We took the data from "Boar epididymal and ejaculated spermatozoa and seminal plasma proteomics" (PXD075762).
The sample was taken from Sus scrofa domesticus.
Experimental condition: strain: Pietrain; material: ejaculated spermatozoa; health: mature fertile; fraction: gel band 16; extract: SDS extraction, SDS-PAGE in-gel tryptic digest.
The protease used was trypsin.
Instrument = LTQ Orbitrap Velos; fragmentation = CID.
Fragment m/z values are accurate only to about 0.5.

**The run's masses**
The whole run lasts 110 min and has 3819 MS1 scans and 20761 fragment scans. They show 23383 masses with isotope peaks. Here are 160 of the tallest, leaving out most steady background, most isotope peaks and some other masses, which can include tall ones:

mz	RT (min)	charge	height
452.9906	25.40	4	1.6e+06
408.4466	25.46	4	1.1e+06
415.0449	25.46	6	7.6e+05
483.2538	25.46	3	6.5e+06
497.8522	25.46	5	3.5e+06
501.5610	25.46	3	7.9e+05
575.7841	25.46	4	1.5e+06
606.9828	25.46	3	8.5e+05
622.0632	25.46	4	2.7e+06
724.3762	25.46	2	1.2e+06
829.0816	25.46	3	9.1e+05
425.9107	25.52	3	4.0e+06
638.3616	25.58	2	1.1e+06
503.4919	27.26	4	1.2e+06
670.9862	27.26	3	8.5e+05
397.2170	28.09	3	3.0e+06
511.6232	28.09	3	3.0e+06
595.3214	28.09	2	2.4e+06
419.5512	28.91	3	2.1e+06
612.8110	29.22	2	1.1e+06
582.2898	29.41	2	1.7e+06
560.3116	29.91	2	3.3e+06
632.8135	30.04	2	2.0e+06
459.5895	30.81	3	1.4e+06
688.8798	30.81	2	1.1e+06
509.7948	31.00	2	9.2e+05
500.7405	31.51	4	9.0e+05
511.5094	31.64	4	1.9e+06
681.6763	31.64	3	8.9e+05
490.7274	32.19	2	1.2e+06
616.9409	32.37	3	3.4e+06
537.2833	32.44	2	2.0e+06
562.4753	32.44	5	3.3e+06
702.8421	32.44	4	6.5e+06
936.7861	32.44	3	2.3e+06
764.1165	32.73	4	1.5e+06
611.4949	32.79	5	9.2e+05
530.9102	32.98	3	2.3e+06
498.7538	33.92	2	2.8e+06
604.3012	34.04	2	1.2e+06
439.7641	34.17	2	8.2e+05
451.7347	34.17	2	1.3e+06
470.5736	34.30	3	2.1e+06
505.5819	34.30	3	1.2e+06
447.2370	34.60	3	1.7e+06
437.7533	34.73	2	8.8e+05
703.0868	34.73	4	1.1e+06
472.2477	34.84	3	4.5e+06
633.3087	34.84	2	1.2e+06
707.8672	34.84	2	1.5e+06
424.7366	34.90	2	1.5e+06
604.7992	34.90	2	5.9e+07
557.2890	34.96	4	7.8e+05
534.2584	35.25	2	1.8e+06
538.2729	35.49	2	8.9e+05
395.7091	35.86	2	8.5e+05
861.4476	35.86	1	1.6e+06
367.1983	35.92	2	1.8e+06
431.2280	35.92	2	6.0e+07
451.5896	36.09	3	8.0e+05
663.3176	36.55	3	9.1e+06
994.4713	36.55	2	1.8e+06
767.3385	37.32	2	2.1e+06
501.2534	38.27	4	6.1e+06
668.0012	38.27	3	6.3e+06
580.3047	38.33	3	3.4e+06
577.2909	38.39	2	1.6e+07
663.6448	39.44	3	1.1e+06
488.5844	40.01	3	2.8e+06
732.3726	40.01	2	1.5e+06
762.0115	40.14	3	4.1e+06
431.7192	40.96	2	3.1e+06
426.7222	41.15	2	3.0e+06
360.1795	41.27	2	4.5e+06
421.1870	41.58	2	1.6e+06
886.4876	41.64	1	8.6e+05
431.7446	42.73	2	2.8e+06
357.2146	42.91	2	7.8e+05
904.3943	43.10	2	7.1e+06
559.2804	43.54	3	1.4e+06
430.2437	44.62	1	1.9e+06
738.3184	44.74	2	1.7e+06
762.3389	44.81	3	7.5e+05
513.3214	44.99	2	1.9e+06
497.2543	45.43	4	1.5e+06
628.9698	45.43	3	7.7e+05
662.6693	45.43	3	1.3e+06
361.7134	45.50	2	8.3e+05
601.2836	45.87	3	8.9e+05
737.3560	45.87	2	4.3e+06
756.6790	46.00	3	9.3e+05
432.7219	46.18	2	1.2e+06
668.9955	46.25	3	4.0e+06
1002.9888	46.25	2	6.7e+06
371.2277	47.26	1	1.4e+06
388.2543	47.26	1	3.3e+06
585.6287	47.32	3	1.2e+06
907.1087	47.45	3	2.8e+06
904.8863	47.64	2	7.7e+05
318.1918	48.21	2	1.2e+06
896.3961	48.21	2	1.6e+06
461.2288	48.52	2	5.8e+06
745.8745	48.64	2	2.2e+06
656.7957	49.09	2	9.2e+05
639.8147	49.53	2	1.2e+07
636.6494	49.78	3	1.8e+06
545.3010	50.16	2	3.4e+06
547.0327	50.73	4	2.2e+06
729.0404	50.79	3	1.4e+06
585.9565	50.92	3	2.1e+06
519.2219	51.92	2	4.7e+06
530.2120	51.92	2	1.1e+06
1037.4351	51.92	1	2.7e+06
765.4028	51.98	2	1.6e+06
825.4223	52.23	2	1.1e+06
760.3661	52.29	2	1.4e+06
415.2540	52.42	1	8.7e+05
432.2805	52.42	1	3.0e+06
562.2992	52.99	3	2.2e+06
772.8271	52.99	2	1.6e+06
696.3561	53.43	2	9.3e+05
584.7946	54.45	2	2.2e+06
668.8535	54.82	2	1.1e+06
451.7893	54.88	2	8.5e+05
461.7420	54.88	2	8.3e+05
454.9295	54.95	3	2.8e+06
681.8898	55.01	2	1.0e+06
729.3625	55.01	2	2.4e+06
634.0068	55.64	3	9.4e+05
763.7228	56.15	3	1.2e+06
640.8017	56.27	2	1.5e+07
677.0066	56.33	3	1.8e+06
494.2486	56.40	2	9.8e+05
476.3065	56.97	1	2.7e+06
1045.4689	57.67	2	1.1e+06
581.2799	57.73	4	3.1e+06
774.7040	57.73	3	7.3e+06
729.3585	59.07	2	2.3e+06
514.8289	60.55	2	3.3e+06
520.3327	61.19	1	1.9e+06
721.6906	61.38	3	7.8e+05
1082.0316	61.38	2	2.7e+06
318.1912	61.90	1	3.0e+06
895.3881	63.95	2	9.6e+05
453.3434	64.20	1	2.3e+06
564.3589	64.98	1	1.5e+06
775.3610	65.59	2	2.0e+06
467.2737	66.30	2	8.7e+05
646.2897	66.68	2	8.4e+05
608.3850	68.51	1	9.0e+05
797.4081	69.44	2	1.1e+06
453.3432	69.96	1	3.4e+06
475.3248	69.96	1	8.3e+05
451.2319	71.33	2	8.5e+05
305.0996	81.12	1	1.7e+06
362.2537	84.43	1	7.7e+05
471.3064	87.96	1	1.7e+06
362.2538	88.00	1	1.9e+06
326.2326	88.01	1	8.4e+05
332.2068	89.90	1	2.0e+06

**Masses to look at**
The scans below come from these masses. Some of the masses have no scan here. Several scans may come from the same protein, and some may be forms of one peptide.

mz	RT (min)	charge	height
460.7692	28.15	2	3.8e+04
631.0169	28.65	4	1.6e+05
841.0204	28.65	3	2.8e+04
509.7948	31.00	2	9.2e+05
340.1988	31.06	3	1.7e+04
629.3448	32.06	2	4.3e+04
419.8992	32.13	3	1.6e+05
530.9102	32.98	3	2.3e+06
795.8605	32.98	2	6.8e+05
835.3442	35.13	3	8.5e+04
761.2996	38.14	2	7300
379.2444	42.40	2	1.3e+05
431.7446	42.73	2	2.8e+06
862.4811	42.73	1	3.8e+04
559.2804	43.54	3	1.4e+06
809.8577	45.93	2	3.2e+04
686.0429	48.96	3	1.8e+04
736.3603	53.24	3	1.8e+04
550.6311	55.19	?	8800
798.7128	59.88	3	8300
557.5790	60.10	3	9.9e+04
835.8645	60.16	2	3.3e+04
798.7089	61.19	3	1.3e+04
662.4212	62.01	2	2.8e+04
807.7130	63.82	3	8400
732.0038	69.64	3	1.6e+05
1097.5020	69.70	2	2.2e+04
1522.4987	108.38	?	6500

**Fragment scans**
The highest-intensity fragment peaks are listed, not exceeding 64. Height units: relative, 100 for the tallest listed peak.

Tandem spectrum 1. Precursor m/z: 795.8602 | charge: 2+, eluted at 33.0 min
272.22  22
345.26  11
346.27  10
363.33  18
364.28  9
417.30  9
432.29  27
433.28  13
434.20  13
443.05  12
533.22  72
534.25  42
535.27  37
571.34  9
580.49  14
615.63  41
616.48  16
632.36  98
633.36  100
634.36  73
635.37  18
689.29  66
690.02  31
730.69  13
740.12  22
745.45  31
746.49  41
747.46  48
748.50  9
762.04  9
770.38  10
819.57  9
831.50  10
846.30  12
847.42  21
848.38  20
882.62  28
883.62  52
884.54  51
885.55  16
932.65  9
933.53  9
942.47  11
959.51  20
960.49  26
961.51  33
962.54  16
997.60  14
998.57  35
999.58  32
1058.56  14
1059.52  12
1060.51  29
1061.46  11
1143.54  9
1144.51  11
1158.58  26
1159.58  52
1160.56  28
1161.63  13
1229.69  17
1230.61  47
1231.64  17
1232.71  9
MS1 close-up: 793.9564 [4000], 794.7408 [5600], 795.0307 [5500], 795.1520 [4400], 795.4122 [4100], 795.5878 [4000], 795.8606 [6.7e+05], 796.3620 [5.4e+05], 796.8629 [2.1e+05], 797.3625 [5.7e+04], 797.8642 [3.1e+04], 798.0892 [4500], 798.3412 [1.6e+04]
Candidate peptides:
1. NTFAC(cam)DHIVTC(cam)PR - 0.99
Assigned peaks: 632.36 -> y5; 533.22 -> y4; 1159.58 -> b10; 745.45 -> y6; 1160.56 -> b10 13C; 882.62 -> y7; 432.29 -> y3; 272.22 -> y2; 959.51 -> b8; 363.33 -> b3; 1058.56 -> b9; 997.60 -> y8; 580.49 -> b10++; 434.20 -> b4; 846.30 -> b7; 942.47 -> b8-NH3; 345.26 -> b3-H2O; 417.30 -> b4-NH3

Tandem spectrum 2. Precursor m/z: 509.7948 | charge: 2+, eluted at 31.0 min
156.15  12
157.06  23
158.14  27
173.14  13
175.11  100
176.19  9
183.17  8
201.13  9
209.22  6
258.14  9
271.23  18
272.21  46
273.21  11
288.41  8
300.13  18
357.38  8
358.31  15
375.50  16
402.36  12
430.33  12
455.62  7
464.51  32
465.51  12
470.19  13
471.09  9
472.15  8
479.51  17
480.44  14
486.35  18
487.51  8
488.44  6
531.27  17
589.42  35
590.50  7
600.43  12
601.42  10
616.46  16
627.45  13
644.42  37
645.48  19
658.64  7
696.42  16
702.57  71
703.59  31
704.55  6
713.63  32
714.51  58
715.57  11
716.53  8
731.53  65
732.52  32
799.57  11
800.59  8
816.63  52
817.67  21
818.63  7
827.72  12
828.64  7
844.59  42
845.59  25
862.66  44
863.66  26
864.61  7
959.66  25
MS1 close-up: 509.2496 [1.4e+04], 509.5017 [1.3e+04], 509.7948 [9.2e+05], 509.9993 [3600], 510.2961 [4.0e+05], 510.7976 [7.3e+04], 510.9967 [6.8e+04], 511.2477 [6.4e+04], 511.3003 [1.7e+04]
Candidate peptides:
1. RC(cam)LTLSIR - 0.99
Assigned peaks: 175.11 -> y1; 702.57 -> y6; 731.53 -> b6; 862.66 -> y7; 844.59 -> b7; 644.42 -> b5; 589.42 -> y5; 732.52 -> b6 13C; 703.59 -> y6 13C; 158.14 -> y1-NH3; 863.66 -> y7 13C; 845.59 -> b7 13C; 645.48 -> b5 13C; 271.23 -> y2-NH3; 300.13 -> b2-NH3; 531.27 -> b4; 375.50 -> y3; 358.31 -> y3-NH3; 627.45 -> b5-NH3; 402.36 -> a3; 430.33 -> b3; 288.41 -> y2; 357.38 -> y3-H2O; 590.50 -> y5 13C

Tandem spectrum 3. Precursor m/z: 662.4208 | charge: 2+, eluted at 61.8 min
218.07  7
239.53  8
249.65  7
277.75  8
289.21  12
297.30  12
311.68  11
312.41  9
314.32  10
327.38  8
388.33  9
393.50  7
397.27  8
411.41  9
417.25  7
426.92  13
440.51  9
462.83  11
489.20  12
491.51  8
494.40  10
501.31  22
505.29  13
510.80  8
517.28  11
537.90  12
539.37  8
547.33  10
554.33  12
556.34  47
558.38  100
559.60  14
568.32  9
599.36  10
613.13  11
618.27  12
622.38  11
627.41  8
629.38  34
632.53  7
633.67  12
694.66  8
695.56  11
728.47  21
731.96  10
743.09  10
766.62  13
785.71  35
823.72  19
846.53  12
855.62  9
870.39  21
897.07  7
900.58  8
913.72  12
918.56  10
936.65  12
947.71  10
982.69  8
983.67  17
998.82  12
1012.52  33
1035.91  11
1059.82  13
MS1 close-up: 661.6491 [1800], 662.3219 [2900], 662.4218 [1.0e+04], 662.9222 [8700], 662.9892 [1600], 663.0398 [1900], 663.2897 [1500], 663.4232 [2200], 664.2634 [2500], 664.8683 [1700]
Candidate peptides:
1. VIVVGAGVAGLVAAK - 0.99
Assigned peaks: 558.38 -> y6; 556.34 -> y13++; 785.71 -> y9; 629.38 -> y7; 1012.52 -> y12; 501.31 -> y5; 728.47 -> y8; 766.62 -> b9; 289.21 -> y3; 936.65 -> b11; 613.13 -> y14++; 695.56 -> b8; 918.56 -> b11-H2O; 388.33 -> y4; 411.41 -> b4; 539.37 -> b6; 218.07 -> y2

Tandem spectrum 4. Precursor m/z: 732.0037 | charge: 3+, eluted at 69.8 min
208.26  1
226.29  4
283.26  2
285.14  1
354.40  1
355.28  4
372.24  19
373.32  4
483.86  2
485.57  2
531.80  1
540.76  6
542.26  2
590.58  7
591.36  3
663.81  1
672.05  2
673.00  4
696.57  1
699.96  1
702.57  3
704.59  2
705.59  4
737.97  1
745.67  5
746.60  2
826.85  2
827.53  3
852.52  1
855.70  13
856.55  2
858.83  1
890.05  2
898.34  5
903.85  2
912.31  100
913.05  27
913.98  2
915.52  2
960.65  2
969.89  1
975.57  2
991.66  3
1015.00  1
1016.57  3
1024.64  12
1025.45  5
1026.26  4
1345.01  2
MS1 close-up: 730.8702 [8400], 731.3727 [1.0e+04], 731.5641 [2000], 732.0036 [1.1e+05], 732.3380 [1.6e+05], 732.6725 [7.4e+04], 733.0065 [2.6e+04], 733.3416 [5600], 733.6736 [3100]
Candidate peptides:
1. DSHHPASSFNVYFYGIPQGA - 0.99
Assigned peaks: 912.31 -> b16++; 372.24 -> y4; 855.70 -> b15++; 1024.64 -> b18++; 590.58 -> b11++; 540.76 -> b10++; 745.67 -> b13++; 373.32 -> y4 13C; 705.59 -> y7; 702.57 -> b19+++; 826.85 -> b14++; 672.05 -> b12++

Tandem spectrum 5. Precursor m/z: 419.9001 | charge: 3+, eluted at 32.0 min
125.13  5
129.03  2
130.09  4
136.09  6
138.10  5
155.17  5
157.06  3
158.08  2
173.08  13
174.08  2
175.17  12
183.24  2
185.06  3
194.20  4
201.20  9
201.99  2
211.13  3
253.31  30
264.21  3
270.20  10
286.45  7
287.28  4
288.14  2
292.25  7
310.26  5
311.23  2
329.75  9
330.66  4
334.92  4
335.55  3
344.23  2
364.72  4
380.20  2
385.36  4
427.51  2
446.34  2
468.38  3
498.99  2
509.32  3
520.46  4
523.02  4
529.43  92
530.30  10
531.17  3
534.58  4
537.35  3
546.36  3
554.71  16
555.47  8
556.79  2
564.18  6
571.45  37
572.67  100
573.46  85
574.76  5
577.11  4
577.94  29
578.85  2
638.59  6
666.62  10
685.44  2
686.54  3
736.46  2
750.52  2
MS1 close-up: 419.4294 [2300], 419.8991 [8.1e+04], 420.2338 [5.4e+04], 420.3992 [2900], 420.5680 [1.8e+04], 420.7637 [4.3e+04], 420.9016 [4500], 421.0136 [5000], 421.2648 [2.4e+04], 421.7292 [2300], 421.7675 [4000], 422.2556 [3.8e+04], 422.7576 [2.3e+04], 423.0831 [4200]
Candidate peptides:
1. LSSREIYVYK - 0.95
Assigned peaks: 572.67 -> y9++ or y4; 529.43 -> y8++; 173.08 -> a2; 270.20 -> b3-H2O; 201.20 -> b2; 136.09 -> immonium Y; 310.26 -> y2; 686.54 -> b6; 183.24 -> b2-H2O; 685.44 -> y5

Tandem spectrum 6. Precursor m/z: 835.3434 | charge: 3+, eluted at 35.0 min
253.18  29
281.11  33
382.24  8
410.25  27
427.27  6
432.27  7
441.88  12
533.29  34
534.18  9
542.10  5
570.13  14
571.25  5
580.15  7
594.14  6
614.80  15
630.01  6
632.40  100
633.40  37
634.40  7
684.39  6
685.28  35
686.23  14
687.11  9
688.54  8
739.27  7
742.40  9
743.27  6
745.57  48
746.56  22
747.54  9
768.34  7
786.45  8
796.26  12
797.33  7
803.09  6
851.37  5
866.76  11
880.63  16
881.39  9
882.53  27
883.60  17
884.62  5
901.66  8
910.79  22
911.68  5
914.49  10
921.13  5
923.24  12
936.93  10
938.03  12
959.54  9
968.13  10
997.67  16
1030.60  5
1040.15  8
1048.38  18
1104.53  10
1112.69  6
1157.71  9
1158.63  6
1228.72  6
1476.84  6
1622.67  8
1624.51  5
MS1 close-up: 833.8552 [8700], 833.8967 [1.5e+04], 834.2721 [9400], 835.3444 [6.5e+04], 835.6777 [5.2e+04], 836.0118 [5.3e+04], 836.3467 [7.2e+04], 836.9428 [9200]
Relative to scan 1, this peptide measures about 913.30 Da heavier. The peaks in common include that scan's y3, y4, y5, y6, y7 and y8.
Candidate peptides:
1. C(pyrocam)HEC(cam)DTKNTFAC(cam)DHIVTC(cam)PR - 0.75
Assigned peaks: 632.40 -> y5; 745.57 -> y6; 633.40 -> y5 13C; 685.28 -> b5; 533.29 -> y4; 281.11 -> b2; 253.18 -> a2; 410.25 -> b3; 882.53 -> y7; 746.56 -> y6 13C; 910.79 -> y15++; 1048.38 -> y17++; 883.60 -> y7 13C; 880.63 -> b14++; 997.67 -> y8; 614.80 -> y10++; 570.13 -> b4; 686.23 -> b5 13C; 796.26 -> y13++; 441.88 -> y7++; 914.49 -> b7; 968.13 -> y16++; 936.93 -> b15++; 742.40 -> y18+++; 534.18 -> y4 13C; 1157.71 -> y9; 786.45 -> b6; 688.54 -> y11++; 901.66 -> y15-H2O++; 382.24 -> a3; 1622.67 -> b13; 432.27 -> y3; 768.34 -> b6-H2O; 1228.72 -> y10; 1158.63 -> y9 13C; 803.09 -> b13-H2O++; 630.01 -> b10-H2O++; 1112.69 -> y18++; 1476.84 -> y12; 571.25 -> b4 13C

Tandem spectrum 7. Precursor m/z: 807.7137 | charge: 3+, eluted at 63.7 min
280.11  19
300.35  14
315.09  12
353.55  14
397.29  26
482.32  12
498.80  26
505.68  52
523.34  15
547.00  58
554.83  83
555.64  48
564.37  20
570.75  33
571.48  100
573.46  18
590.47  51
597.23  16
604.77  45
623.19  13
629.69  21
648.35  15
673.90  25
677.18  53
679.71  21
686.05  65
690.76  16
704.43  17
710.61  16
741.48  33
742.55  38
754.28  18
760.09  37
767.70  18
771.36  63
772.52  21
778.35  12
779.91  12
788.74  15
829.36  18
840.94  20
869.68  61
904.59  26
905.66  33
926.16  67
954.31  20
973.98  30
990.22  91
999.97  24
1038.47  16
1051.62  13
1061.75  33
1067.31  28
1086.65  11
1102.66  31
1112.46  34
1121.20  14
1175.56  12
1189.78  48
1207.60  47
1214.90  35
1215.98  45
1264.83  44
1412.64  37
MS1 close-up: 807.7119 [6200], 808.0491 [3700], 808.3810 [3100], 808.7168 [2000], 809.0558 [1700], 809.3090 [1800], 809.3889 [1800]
Candidate peptides:
1. (fo)-DSHHPASSFNVYFYGIPQGAKA - 0.65
Assigned peaks: 571.48 -> y6; 554.83 -> b10++; 926.16 -> b16++; 686.05 -> b12++; 869.68 -> b15++; 1207.60 -> b11; 1214.90 -> y11; 741.48 -> y8; 1102.66 -> b20++; 1067.31 -> b19++; 904.59 -> y9; 840.94 -> b14++; 829.36 -> b8-H2O; 1038.47 -> b18++; 1051.62 -> y10; 778.35 -> b21+++

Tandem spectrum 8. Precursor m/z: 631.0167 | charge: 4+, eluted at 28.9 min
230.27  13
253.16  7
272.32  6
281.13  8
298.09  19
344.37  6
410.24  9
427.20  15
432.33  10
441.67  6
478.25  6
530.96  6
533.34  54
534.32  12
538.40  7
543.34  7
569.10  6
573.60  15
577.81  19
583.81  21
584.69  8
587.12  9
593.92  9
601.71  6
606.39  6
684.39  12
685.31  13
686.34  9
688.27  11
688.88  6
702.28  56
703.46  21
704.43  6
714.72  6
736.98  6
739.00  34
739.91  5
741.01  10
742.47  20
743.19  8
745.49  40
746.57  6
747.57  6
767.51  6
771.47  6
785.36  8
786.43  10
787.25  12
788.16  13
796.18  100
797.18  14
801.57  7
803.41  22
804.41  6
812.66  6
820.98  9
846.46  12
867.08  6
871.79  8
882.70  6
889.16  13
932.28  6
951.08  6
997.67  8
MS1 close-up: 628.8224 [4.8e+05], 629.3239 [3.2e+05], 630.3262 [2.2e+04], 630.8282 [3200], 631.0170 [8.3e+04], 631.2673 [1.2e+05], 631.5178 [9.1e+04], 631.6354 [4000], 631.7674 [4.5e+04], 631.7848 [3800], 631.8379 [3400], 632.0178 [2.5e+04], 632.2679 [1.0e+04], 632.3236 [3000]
Relative to scan 1, the neutral mass is about 930.33 Da heavier. Recurring here: scan 1's y2, y3, y4, y6 and y8.
Candidate peptides:
1. C(cam)HEC(cam)DTKNTFAC(cam)DHIVTC(cam)PR - 0.99
Assigned peaks: 796.18 -> y13++; 702.28 -> b5; 533.34 -> y4; 745.49 -> y6; 739.00 -> y12++; 803.41 -> b6; 703.46 -> b5 13C; 298.09 -> b2; 427.20 -> b3; 889.16 -> b14++; 534.32 -> y4 13C; 688.27 -> y11++; 432.33 -> y3; 587.12 -> b4 or b14-H2O+++; 785.36 -> b6-H2O; 997.67 -> y8; 746.57 -> y6 13C; 804.41 -> b6 13C; 272.32 -> y2

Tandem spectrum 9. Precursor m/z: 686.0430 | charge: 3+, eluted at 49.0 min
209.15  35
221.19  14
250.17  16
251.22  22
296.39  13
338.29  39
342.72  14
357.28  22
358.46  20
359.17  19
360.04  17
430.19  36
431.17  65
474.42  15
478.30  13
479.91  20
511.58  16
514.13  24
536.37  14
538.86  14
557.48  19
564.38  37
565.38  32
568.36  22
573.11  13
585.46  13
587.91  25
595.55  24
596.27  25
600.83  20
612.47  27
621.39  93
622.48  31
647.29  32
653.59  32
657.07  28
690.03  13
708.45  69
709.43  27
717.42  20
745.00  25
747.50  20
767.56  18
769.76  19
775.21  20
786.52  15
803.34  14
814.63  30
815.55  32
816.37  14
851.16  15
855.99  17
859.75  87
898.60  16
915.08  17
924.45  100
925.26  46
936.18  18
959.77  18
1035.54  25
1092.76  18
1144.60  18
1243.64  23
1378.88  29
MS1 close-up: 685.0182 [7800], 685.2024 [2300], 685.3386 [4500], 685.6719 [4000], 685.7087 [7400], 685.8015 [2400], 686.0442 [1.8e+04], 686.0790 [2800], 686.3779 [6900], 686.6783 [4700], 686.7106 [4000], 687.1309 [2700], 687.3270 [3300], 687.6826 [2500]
Candidate peptides: no peptide assigned

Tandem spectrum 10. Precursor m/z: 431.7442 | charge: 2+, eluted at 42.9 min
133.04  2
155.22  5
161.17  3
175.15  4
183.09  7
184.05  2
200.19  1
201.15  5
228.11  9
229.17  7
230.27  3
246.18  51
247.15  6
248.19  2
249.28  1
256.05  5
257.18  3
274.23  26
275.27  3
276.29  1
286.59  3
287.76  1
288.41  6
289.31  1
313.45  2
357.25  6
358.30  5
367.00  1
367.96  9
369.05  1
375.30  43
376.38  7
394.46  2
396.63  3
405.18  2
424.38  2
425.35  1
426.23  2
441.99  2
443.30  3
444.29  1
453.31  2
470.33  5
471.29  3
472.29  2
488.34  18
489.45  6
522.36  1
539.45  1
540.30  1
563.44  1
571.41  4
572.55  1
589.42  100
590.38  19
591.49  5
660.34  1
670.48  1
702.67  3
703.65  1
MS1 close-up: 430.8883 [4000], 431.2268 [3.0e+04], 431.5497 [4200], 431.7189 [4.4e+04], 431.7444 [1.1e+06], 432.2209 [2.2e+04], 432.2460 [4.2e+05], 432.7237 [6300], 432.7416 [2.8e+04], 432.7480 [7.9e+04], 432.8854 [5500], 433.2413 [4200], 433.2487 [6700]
Compared with scan 2, the neutral mass is about 156.10 Da lighter. The peaks in common include scan 2's y1, y2, y3, y5 and y6. Moved by the same mass: that scan's b3 to 274.23 (b2 here).
Candidate peptides:
1. C(cam)LTLSIR - 0.99
Assigned peaks: 589.42 -> y5; 246.18 -> a2; 375.30 -> y3; 274.23 -> b2; 590.38 -> y5 13C; 488.34 -> b4 or y4; 376.38 -> y3 13C; 288.41 -> y2; 571.41 -> y5-H2O; 175.15 -> y1; 702.67 -> y6; 133.04 -> a1; 572.55 -> y5-H2O 13C; 703.65 -> y6 13C

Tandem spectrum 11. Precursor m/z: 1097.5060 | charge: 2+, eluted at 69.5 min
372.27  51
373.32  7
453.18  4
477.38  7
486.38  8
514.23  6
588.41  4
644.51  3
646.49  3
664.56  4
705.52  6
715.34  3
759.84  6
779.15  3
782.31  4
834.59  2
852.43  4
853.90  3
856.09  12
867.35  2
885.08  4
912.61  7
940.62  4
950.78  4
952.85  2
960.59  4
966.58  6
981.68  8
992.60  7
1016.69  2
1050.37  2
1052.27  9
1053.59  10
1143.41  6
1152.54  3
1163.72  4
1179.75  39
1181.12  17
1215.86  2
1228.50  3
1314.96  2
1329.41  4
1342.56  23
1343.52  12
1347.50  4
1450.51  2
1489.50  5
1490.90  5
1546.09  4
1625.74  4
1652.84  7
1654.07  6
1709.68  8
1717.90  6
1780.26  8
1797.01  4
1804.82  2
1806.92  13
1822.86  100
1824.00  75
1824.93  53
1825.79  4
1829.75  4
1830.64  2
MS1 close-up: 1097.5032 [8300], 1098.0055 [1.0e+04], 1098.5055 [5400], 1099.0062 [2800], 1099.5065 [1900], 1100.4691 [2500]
Candidate peptides:
1. DSHHPASSFNVYFYGIPQGA - 0.90
Assigned peaks: 1822.86 -> b16; 1824.00 -> b16 13C; 372.27 -> y4; 1179.75 -> b11; 1342.56 -> b12; 1343.52 -> b12 13C; 1709.68 -> b15; 373.32 -> y4 13C; 1652.84 -> b14; 477.38 -> b4; 966.58 -> b9; 705.52 -> y7; 1717.90 -> y16; 852.43 -> y8; 1804.82 -> b16-H2O; 834.59 -> y8-H2O

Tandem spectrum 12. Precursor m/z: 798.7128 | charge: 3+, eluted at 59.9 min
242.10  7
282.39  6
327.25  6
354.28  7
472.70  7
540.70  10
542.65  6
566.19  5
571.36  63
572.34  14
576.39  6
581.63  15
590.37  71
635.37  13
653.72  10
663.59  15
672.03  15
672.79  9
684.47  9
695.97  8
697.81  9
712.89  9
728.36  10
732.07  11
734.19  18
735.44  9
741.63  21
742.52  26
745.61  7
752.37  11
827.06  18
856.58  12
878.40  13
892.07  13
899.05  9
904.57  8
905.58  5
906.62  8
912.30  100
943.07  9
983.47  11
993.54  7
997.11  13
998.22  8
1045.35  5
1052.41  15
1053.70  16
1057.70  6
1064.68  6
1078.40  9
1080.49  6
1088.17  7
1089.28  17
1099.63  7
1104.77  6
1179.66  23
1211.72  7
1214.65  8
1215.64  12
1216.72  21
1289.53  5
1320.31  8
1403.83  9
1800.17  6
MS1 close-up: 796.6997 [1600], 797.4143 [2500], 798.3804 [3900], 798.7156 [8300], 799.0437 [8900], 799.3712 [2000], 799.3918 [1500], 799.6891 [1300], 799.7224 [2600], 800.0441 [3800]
Candidate peptides:
1. DSHHPASSFNVYFYGIPQGAKA at M+1 - 0.45
2. DSHHPASSFNVYFYGIPQ(deam)GAKA - 0.15
The 1 Da shift has two readings: isotope or deamidation.
Assigned peaks, assuming the first: 912.30 -> b16++; 590.37 -> b11++; 571.36 -> y6; 1179.66 -> b11; 741.63 -> y8; 827.06 -> b14++; 672.03 -> b12++; 581.63 -> b11-H2O++; 572.34 -> y6 13C; 540.70 -> b10++; 684.47 -> y7; 1214.65 -> y11; 904.57 -> y9; 745.61 -> b13++; 1080.49 -> b10; 905.58 -> y9 13C

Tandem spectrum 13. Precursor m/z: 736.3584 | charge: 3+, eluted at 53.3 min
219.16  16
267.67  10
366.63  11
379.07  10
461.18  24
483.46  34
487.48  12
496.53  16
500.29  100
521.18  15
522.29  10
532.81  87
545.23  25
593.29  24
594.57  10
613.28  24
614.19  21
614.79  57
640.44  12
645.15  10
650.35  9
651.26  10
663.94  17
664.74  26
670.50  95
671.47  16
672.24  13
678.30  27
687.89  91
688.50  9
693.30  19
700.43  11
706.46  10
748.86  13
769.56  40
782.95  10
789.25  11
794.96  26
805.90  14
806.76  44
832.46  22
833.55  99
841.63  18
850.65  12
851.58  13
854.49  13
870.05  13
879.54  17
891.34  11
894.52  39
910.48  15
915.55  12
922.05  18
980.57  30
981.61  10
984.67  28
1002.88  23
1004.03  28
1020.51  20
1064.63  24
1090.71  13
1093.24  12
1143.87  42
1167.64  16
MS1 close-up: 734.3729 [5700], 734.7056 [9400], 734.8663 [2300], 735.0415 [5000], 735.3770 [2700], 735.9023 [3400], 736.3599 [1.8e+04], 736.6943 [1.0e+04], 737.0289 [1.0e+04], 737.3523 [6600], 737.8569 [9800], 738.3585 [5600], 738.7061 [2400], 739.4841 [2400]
Candidate peptides:
1. SHHPASSFNVYFYGIPQGAK - 0.90
Assigned peaks: 500.29 -> y5; 833.55 -> y8; 670.50 -> y7; 687.89 -> b12++ or b19+++; 532.81 -> b10++; 1143.87 -> y10; 769.56 -> b13++; 483.46 -> b9++; 980.57 -> y9; 1064.63 -> b10; 671.47 -> y7 13C; 851.58 -> b8; 854.49 -> b15++; 981.61 -> y9 13C

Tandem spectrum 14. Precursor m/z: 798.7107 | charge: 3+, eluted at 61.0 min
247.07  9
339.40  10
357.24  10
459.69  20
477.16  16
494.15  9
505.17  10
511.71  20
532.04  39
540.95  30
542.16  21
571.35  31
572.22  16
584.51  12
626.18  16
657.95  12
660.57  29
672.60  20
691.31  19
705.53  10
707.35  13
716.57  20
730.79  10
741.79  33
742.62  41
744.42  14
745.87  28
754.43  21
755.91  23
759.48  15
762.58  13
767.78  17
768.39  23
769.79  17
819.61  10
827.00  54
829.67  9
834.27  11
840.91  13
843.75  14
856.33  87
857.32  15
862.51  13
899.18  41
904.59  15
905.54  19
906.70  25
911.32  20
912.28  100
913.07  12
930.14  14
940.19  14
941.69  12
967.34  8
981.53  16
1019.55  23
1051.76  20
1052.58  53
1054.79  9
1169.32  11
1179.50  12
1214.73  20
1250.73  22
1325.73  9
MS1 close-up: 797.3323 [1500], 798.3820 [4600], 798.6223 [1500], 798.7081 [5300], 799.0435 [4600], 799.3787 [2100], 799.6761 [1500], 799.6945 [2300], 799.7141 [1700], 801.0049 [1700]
Candidate peptides:
1. DSHHPASSFN(deam)VYFYGIPQGAKA - 0.55
2. DSHHPASSFNVYFYGIPQ(deam)GAKA - 0.05
Positional isomers that this scan does not fully resolve.
Assigned peaks, assuming the first: 912.28 -> b16++; 856.33 -> b15++; 741.79 -> y8; 571.35 -> y6; 745.87 -> b13++; 1214.73 -> y11; 672.60 -> b12++; 911.32 -> y17++; 1051.76 -> y10; 477.16 -> b4; 904.59 -> y9; 819.61 -> b8

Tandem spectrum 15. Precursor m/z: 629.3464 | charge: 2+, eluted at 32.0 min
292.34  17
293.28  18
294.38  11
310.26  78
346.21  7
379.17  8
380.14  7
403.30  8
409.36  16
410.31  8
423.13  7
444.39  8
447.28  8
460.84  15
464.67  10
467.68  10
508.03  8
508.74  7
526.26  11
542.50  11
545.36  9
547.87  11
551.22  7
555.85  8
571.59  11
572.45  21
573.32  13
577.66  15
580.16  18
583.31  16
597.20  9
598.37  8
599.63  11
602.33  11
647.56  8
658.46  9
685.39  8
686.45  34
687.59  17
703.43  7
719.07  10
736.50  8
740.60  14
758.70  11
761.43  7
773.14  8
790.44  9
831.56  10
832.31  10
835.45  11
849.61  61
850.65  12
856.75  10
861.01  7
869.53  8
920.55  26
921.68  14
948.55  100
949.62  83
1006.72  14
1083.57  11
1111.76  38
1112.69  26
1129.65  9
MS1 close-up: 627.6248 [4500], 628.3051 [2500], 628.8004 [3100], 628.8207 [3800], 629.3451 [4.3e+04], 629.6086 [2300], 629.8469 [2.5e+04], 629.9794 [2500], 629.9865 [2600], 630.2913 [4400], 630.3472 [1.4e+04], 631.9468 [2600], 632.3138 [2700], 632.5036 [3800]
Same neutral mass as scan 5, at another charge and at about the same time. Shared peaks include scan 5's b6, y2 and y5.
Candidate peptides:
1. LSSREIYVYK - 0.99
Assigned peaks: 948.55 -> b8; 310.26 -> y2; 849.61 -> b7; 1111.76 -> b9; 686.45 -> b6; 1112.69 -> b9 13C; 572.45 -> y4; 293.28 -> y2-NH3; 687.59 -> b6 13C; 292.34 -> y2-H2O; 409.36 -> y3; 850.65 -> b7 13C; 831.56 -> b7-H2O; 685.39 -> y5; 444.39 -> b4

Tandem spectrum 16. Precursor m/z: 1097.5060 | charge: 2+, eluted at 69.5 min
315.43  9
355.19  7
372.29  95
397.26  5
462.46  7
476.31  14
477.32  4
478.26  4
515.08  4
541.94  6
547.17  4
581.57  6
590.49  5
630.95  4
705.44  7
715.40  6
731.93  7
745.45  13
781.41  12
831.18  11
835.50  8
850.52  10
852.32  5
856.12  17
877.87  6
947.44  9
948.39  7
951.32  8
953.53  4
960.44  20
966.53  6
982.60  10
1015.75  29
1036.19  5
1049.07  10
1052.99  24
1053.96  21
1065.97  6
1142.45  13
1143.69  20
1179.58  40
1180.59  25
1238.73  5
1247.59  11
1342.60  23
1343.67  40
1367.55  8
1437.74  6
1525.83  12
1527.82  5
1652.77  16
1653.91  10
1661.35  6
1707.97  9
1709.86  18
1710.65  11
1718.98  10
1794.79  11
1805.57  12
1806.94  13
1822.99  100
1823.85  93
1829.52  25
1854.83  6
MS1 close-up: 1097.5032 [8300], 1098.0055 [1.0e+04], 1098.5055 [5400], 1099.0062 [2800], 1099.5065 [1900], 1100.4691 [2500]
Same precursor as scan 11 and at about the same time. Shared peaks include that scan's b9, b11, b12, b14, b15, b16, y4 and y7.
Candidate peptides:
1. DSHHPASSFNVYFYGIPQGA - 0.99
Assigned peaks: 1822.99 -> b16; 372.29 -> y4; 1823.85 -> b16 13C; 1179.58 -> b11; 1015.75 -> y9 or b18-H2O++; 1180.59 -> b11 13C; 1052.99 -> b19++; 1342.60 -> b12; 960.44 -> b17++; 1709.86 -> b15; 1652.77 -> b14; 745.45 -> b13++; 1653.91 -> b14 13C; 835.50 -> y8-NH3; 355.19 -> y4-NH3; 705.44 -> y7; 715.40 -> b7-NH3; 1854.83 -> y17; 966.53 -> b9; 590.49 -> b11++; 477.32 -> b4

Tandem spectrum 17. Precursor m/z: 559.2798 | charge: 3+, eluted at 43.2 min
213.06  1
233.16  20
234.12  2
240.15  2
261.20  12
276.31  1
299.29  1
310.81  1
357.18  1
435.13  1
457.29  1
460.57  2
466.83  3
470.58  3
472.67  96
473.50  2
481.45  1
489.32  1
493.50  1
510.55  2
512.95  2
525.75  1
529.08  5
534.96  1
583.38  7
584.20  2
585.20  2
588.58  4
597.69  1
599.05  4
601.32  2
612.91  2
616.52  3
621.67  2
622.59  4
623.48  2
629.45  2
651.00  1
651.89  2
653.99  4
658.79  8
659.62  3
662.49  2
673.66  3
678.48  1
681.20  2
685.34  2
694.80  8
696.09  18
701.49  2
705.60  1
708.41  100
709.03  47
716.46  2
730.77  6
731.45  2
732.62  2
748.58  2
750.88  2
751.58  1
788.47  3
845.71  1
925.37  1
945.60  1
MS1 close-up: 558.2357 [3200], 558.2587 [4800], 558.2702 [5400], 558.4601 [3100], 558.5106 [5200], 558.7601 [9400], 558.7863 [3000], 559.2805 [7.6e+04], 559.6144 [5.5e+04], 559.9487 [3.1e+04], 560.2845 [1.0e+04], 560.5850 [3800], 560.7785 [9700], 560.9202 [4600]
Candidate peptides:
1. AAARGEAGM(ox)GDGARLTR - 0.25
Assigned peaks: 653.99 -> y13++; 616.52 -> y5; 673.66 -> y6; 788.47 -> y7

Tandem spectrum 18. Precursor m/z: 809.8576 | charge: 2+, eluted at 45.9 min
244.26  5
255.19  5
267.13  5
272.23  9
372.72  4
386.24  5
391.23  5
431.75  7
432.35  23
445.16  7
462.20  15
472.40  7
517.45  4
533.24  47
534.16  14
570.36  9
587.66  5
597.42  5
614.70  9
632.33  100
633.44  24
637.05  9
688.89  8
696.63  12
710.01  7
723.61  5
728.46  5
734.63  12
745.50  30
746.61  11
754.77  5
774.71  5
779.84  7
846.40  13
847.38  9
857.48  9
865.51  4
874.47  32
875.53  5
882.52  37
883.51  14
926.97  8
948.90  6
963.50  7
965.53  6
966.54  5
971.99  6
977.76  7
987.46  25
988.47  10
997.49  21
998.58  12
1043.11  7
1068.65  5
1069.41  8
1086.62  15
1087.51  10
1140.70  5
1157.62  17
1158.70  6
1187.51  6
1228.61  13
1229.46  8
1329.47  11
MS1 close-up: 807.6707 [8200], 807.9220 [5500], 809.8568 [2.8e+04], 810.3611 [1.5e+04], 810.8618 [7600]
Against scan 1, the neutral mass is about 27.99 Da heavier. Shared peaks include scan 1's y2, y3, y4, y5, y6, y7 and y8. Shifted by that mass: that scan's b3 to 391.23, b4 to 462.20, b7 to 874.47, b8 to 987.46, b9 to 1086.62.
Candidate peptides:
1. (fo)-NTFAC(cam)DHIVTC(cam)PR - 0.85
Assigned peaks: 632.33 -> y5; 533.24 -> y4; 882.52 -> y7; 874.47 -> b7; 745.50 -> y6; 987.46 -> b8; 633.44 -> y5 13C; 432.35 -> y3; 997.49 -> y8; 1157.62 -> y9; 1086.62 -> b9; 462.20 -> b4; 883.51 -> y7 13C; 534.16 -> y4 13C; 846.40 -> a7; 1228.61 -> y10; 998.58 -> y8 13C; 746.61 -> y6 13C; 988.47 -> b8 13C; 1087.51 -> b9 13C; 614.70 -> y10++; 272.23 -> y2; 570.36 -> y9-H2O++; 1069.41 -> b9-NH3; 1229.46 -> y10 13C; 445.16 -> b4-NH3; 1187.51 -> b10; 1158.70 -> y9 13C; 391.23 -> b3; 1068.65 -> b9-H2O; 728.46 -> y6-NH3; 875.53 -> b7 13C; 244.26 -> b2; 255.19 -> y2-NH3; 865.51 -> y7-NH3

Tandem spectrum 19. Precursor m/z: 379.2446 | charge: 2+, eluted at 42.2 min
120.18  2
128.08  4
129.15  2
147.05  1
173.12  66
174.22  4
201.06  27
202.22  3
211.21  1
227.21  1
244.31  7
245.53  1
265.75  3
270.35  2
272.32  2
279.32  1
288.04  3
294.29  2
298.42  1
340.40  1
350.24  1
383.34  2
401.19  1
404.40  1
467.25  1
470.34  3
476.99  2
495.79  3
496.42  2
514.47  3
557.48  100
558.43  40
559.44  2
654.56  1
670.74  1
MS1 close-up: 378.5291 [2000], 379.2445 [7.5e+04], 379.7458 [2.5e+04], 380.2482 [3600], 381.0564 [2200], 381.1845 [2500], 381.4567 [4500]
Candidate peptides:
1. SISLLPK - 0.99
Assigned peaks: 557.48 -> y5; 173.12 -> a2; 558.43 -> y5 13C; 201.06 -> b2; 244.31 -> y2; 470.34 -> y4; 288.04 -> b3; 514.47 -> b5; 496.42 -> b5-H2O; 383.34 -> b4-H2O

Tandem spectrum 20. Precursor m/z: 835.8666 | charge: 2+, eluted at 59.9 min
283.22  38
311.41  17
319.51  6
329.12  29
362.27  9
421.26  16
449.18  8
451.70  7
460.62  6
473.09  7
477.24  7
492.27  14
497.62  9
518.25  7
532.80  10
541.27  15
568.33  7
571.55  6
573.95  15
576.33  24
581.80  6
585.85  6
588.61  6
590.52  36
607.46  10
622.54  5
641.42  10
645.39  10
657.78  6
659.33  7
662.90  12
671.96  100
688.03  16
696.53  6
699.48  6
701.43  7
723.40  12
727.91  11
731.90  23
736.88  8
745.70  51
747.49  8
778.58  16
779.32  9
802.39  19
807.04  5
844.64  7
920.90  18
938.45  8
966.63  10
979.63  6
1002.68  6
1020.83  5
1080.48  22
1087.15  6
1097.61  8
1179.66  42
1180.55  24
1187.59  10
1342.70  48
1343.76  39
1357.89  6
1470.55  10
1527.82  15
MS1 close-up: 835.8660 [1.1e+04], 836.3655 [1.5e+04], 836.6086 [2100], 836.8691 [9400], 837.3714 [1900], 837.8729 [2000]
Compared with scan 4, the neutral mass is about 523.27 Da lighter. Recurring here: that scan's b11++, b12++ and b13++.
Candidate peptides:
1. DSHHPASSFNVYFY - 0.99
Assigned peaks: 671.96 -> b12++; 745.70 -> b13++; 1342.70 -> b12; 1179.66 -> b11; 1343.76 -> b12 13C; 590.52 -> b11++; 329.12 -> y2; 1180.55 -> b11 13C; 1080.48 -> b10; 778.58 -> y13++; 492.27 -> y3; 645.39 -> b6; 966.63 -> b9; 449.18 -> a4; 1097.61 -> y9; 938.45 -> a9; 477.24 -> b4

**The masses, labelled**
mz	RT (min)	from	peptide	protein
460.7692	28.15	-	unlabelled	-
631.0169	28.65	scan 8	C(cam)HEC(cam)DTKNTFAC(cam)DHIVTC(cam)PR	UPAR/Ly6 domain-containing protein (A0A8D2C2K2)
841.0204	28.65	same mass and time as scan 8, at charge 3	C(cam)HEC(cam)DTKNTFAC(cam)DHIVTC(cam)PR	UPAR/Ly6 domain-containing protein (A0A8D2C2K2)
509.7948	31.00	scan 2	RC(cam)LTLSIR	UPAR/Ly6 domain-containing protein (A0A8D2C2K2)
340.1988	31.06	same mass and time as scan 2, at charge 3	RC(cam)LTLSIR	UPAR/Ly6 domain-containing protein (A0A8D2C2K2)
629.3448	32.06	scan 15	LSSREIYVYK	UPAR/Ly6 domain-containing protein (A0A8D2C2K2)
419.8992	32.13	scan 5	LSSREIYVYK	UPAR/Ly6 domain-containing protein (A0A8D2C2K2)
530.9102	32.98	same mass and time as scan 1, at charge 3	NTFAC(cam)DHIVTC(cam)PR	UPAR/Ly6 domain-containing protein (A0A8D2C2K2)
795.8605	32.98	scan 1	NTFAC(cam)DHIVTC(cam)PR	UPAR/Ly6 domain-containing protein (A0A8D2C2K2)
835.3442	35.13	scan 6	C(pyrocam)HEC(cam)DTKNTFAC(cam)DHIVTC(cam)PR (uncertain)	UPAR/Ly6 domain-containing protein (A0A8D2C2K2), if the peptide is right
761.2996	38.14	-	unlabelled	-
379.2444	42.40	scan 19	SISLLPK	PEBP4
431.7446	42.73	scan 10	C(cam)LTLSIR	UPAR/Ly6 domain-containing protein (A0A8D2C2K2)
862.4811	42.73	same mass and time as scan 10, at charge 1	C(cam)LTLSIR	UPAR/Ly6 domain-containing protein (A0A8D2C2K2)
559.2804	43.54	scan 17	AAARGEAGM(ox)GDGARLTR (only a guess)	-
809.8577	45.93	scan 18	(fo)-NTFAC(cam)DHIVTC(cam)PR	UPAR/Ly6 domain-containing protein (A0A8D2C2K2)
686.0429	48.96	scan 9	unlabelled	-
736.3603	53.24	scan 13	SHHPASSFNVYFYGIPQGAK	Carbohydrate-binding protein AQN-3 (P24020) (or a close relative)
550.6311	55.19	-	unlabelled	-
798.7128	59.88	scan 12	DSHHPASSFNVYFYGIPQGAKA at M+1 (only a guess)	Carbohydrate-binding protein AQN-3 (P24020), if the peptide is right
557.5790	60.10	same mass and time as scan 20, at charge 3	DSHHPASSFNVYFY	Carbohydrate-binding protein AQN-3 (P24020)
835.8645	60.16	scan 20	DSHHPASSFNVYFY	Carbohydrate-binding protein AQN-3 (P24020)
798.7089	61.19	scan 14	DSHHPASSFN(deam)VYFYGIPQGAKA (uncertain)	Carbohydrate-binding protein AQN-3 (P24020), if the peptide is right
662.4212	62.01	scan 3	VIVVGAGVAGLVAAK	IL4I1
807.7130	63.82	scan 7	(fo)-DSHHPASSFNVYFYGIPQGAKA (uncertain)	Carbohydrate-binding protein AQN-3 (P24020), if the peptide is right
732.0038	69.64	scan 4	DSHHPASSFNVYFYGIPQGA	Carbohydrate-binding protein AQN-3 (P24020)
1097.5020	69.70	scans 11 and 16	DSHHPASSFNVYFYGIPQGA	Carbohydrate-binding protein AQN-3 (P24020)
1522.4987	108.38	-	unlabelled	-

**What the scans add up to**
- Scans 1, 2, 5, 8, 10, 15 and 18: 5 peptides of UPAR/Ly6 domain-containing protein (A0A8D2C2K2). These scans cover residues 28-47 and 51-68 of its 154 residues. Scan 6 may belong here too.
- Scans 4, 11, 13, 16 and 20: 3 peptides of Carbohydrate-binding protein AQN-3 (P24020). These scans cover residues 95-115 of its 116 residues. 1 of the peptides could also come from a close relative. Scans 7, 12 and 14 may belong here too.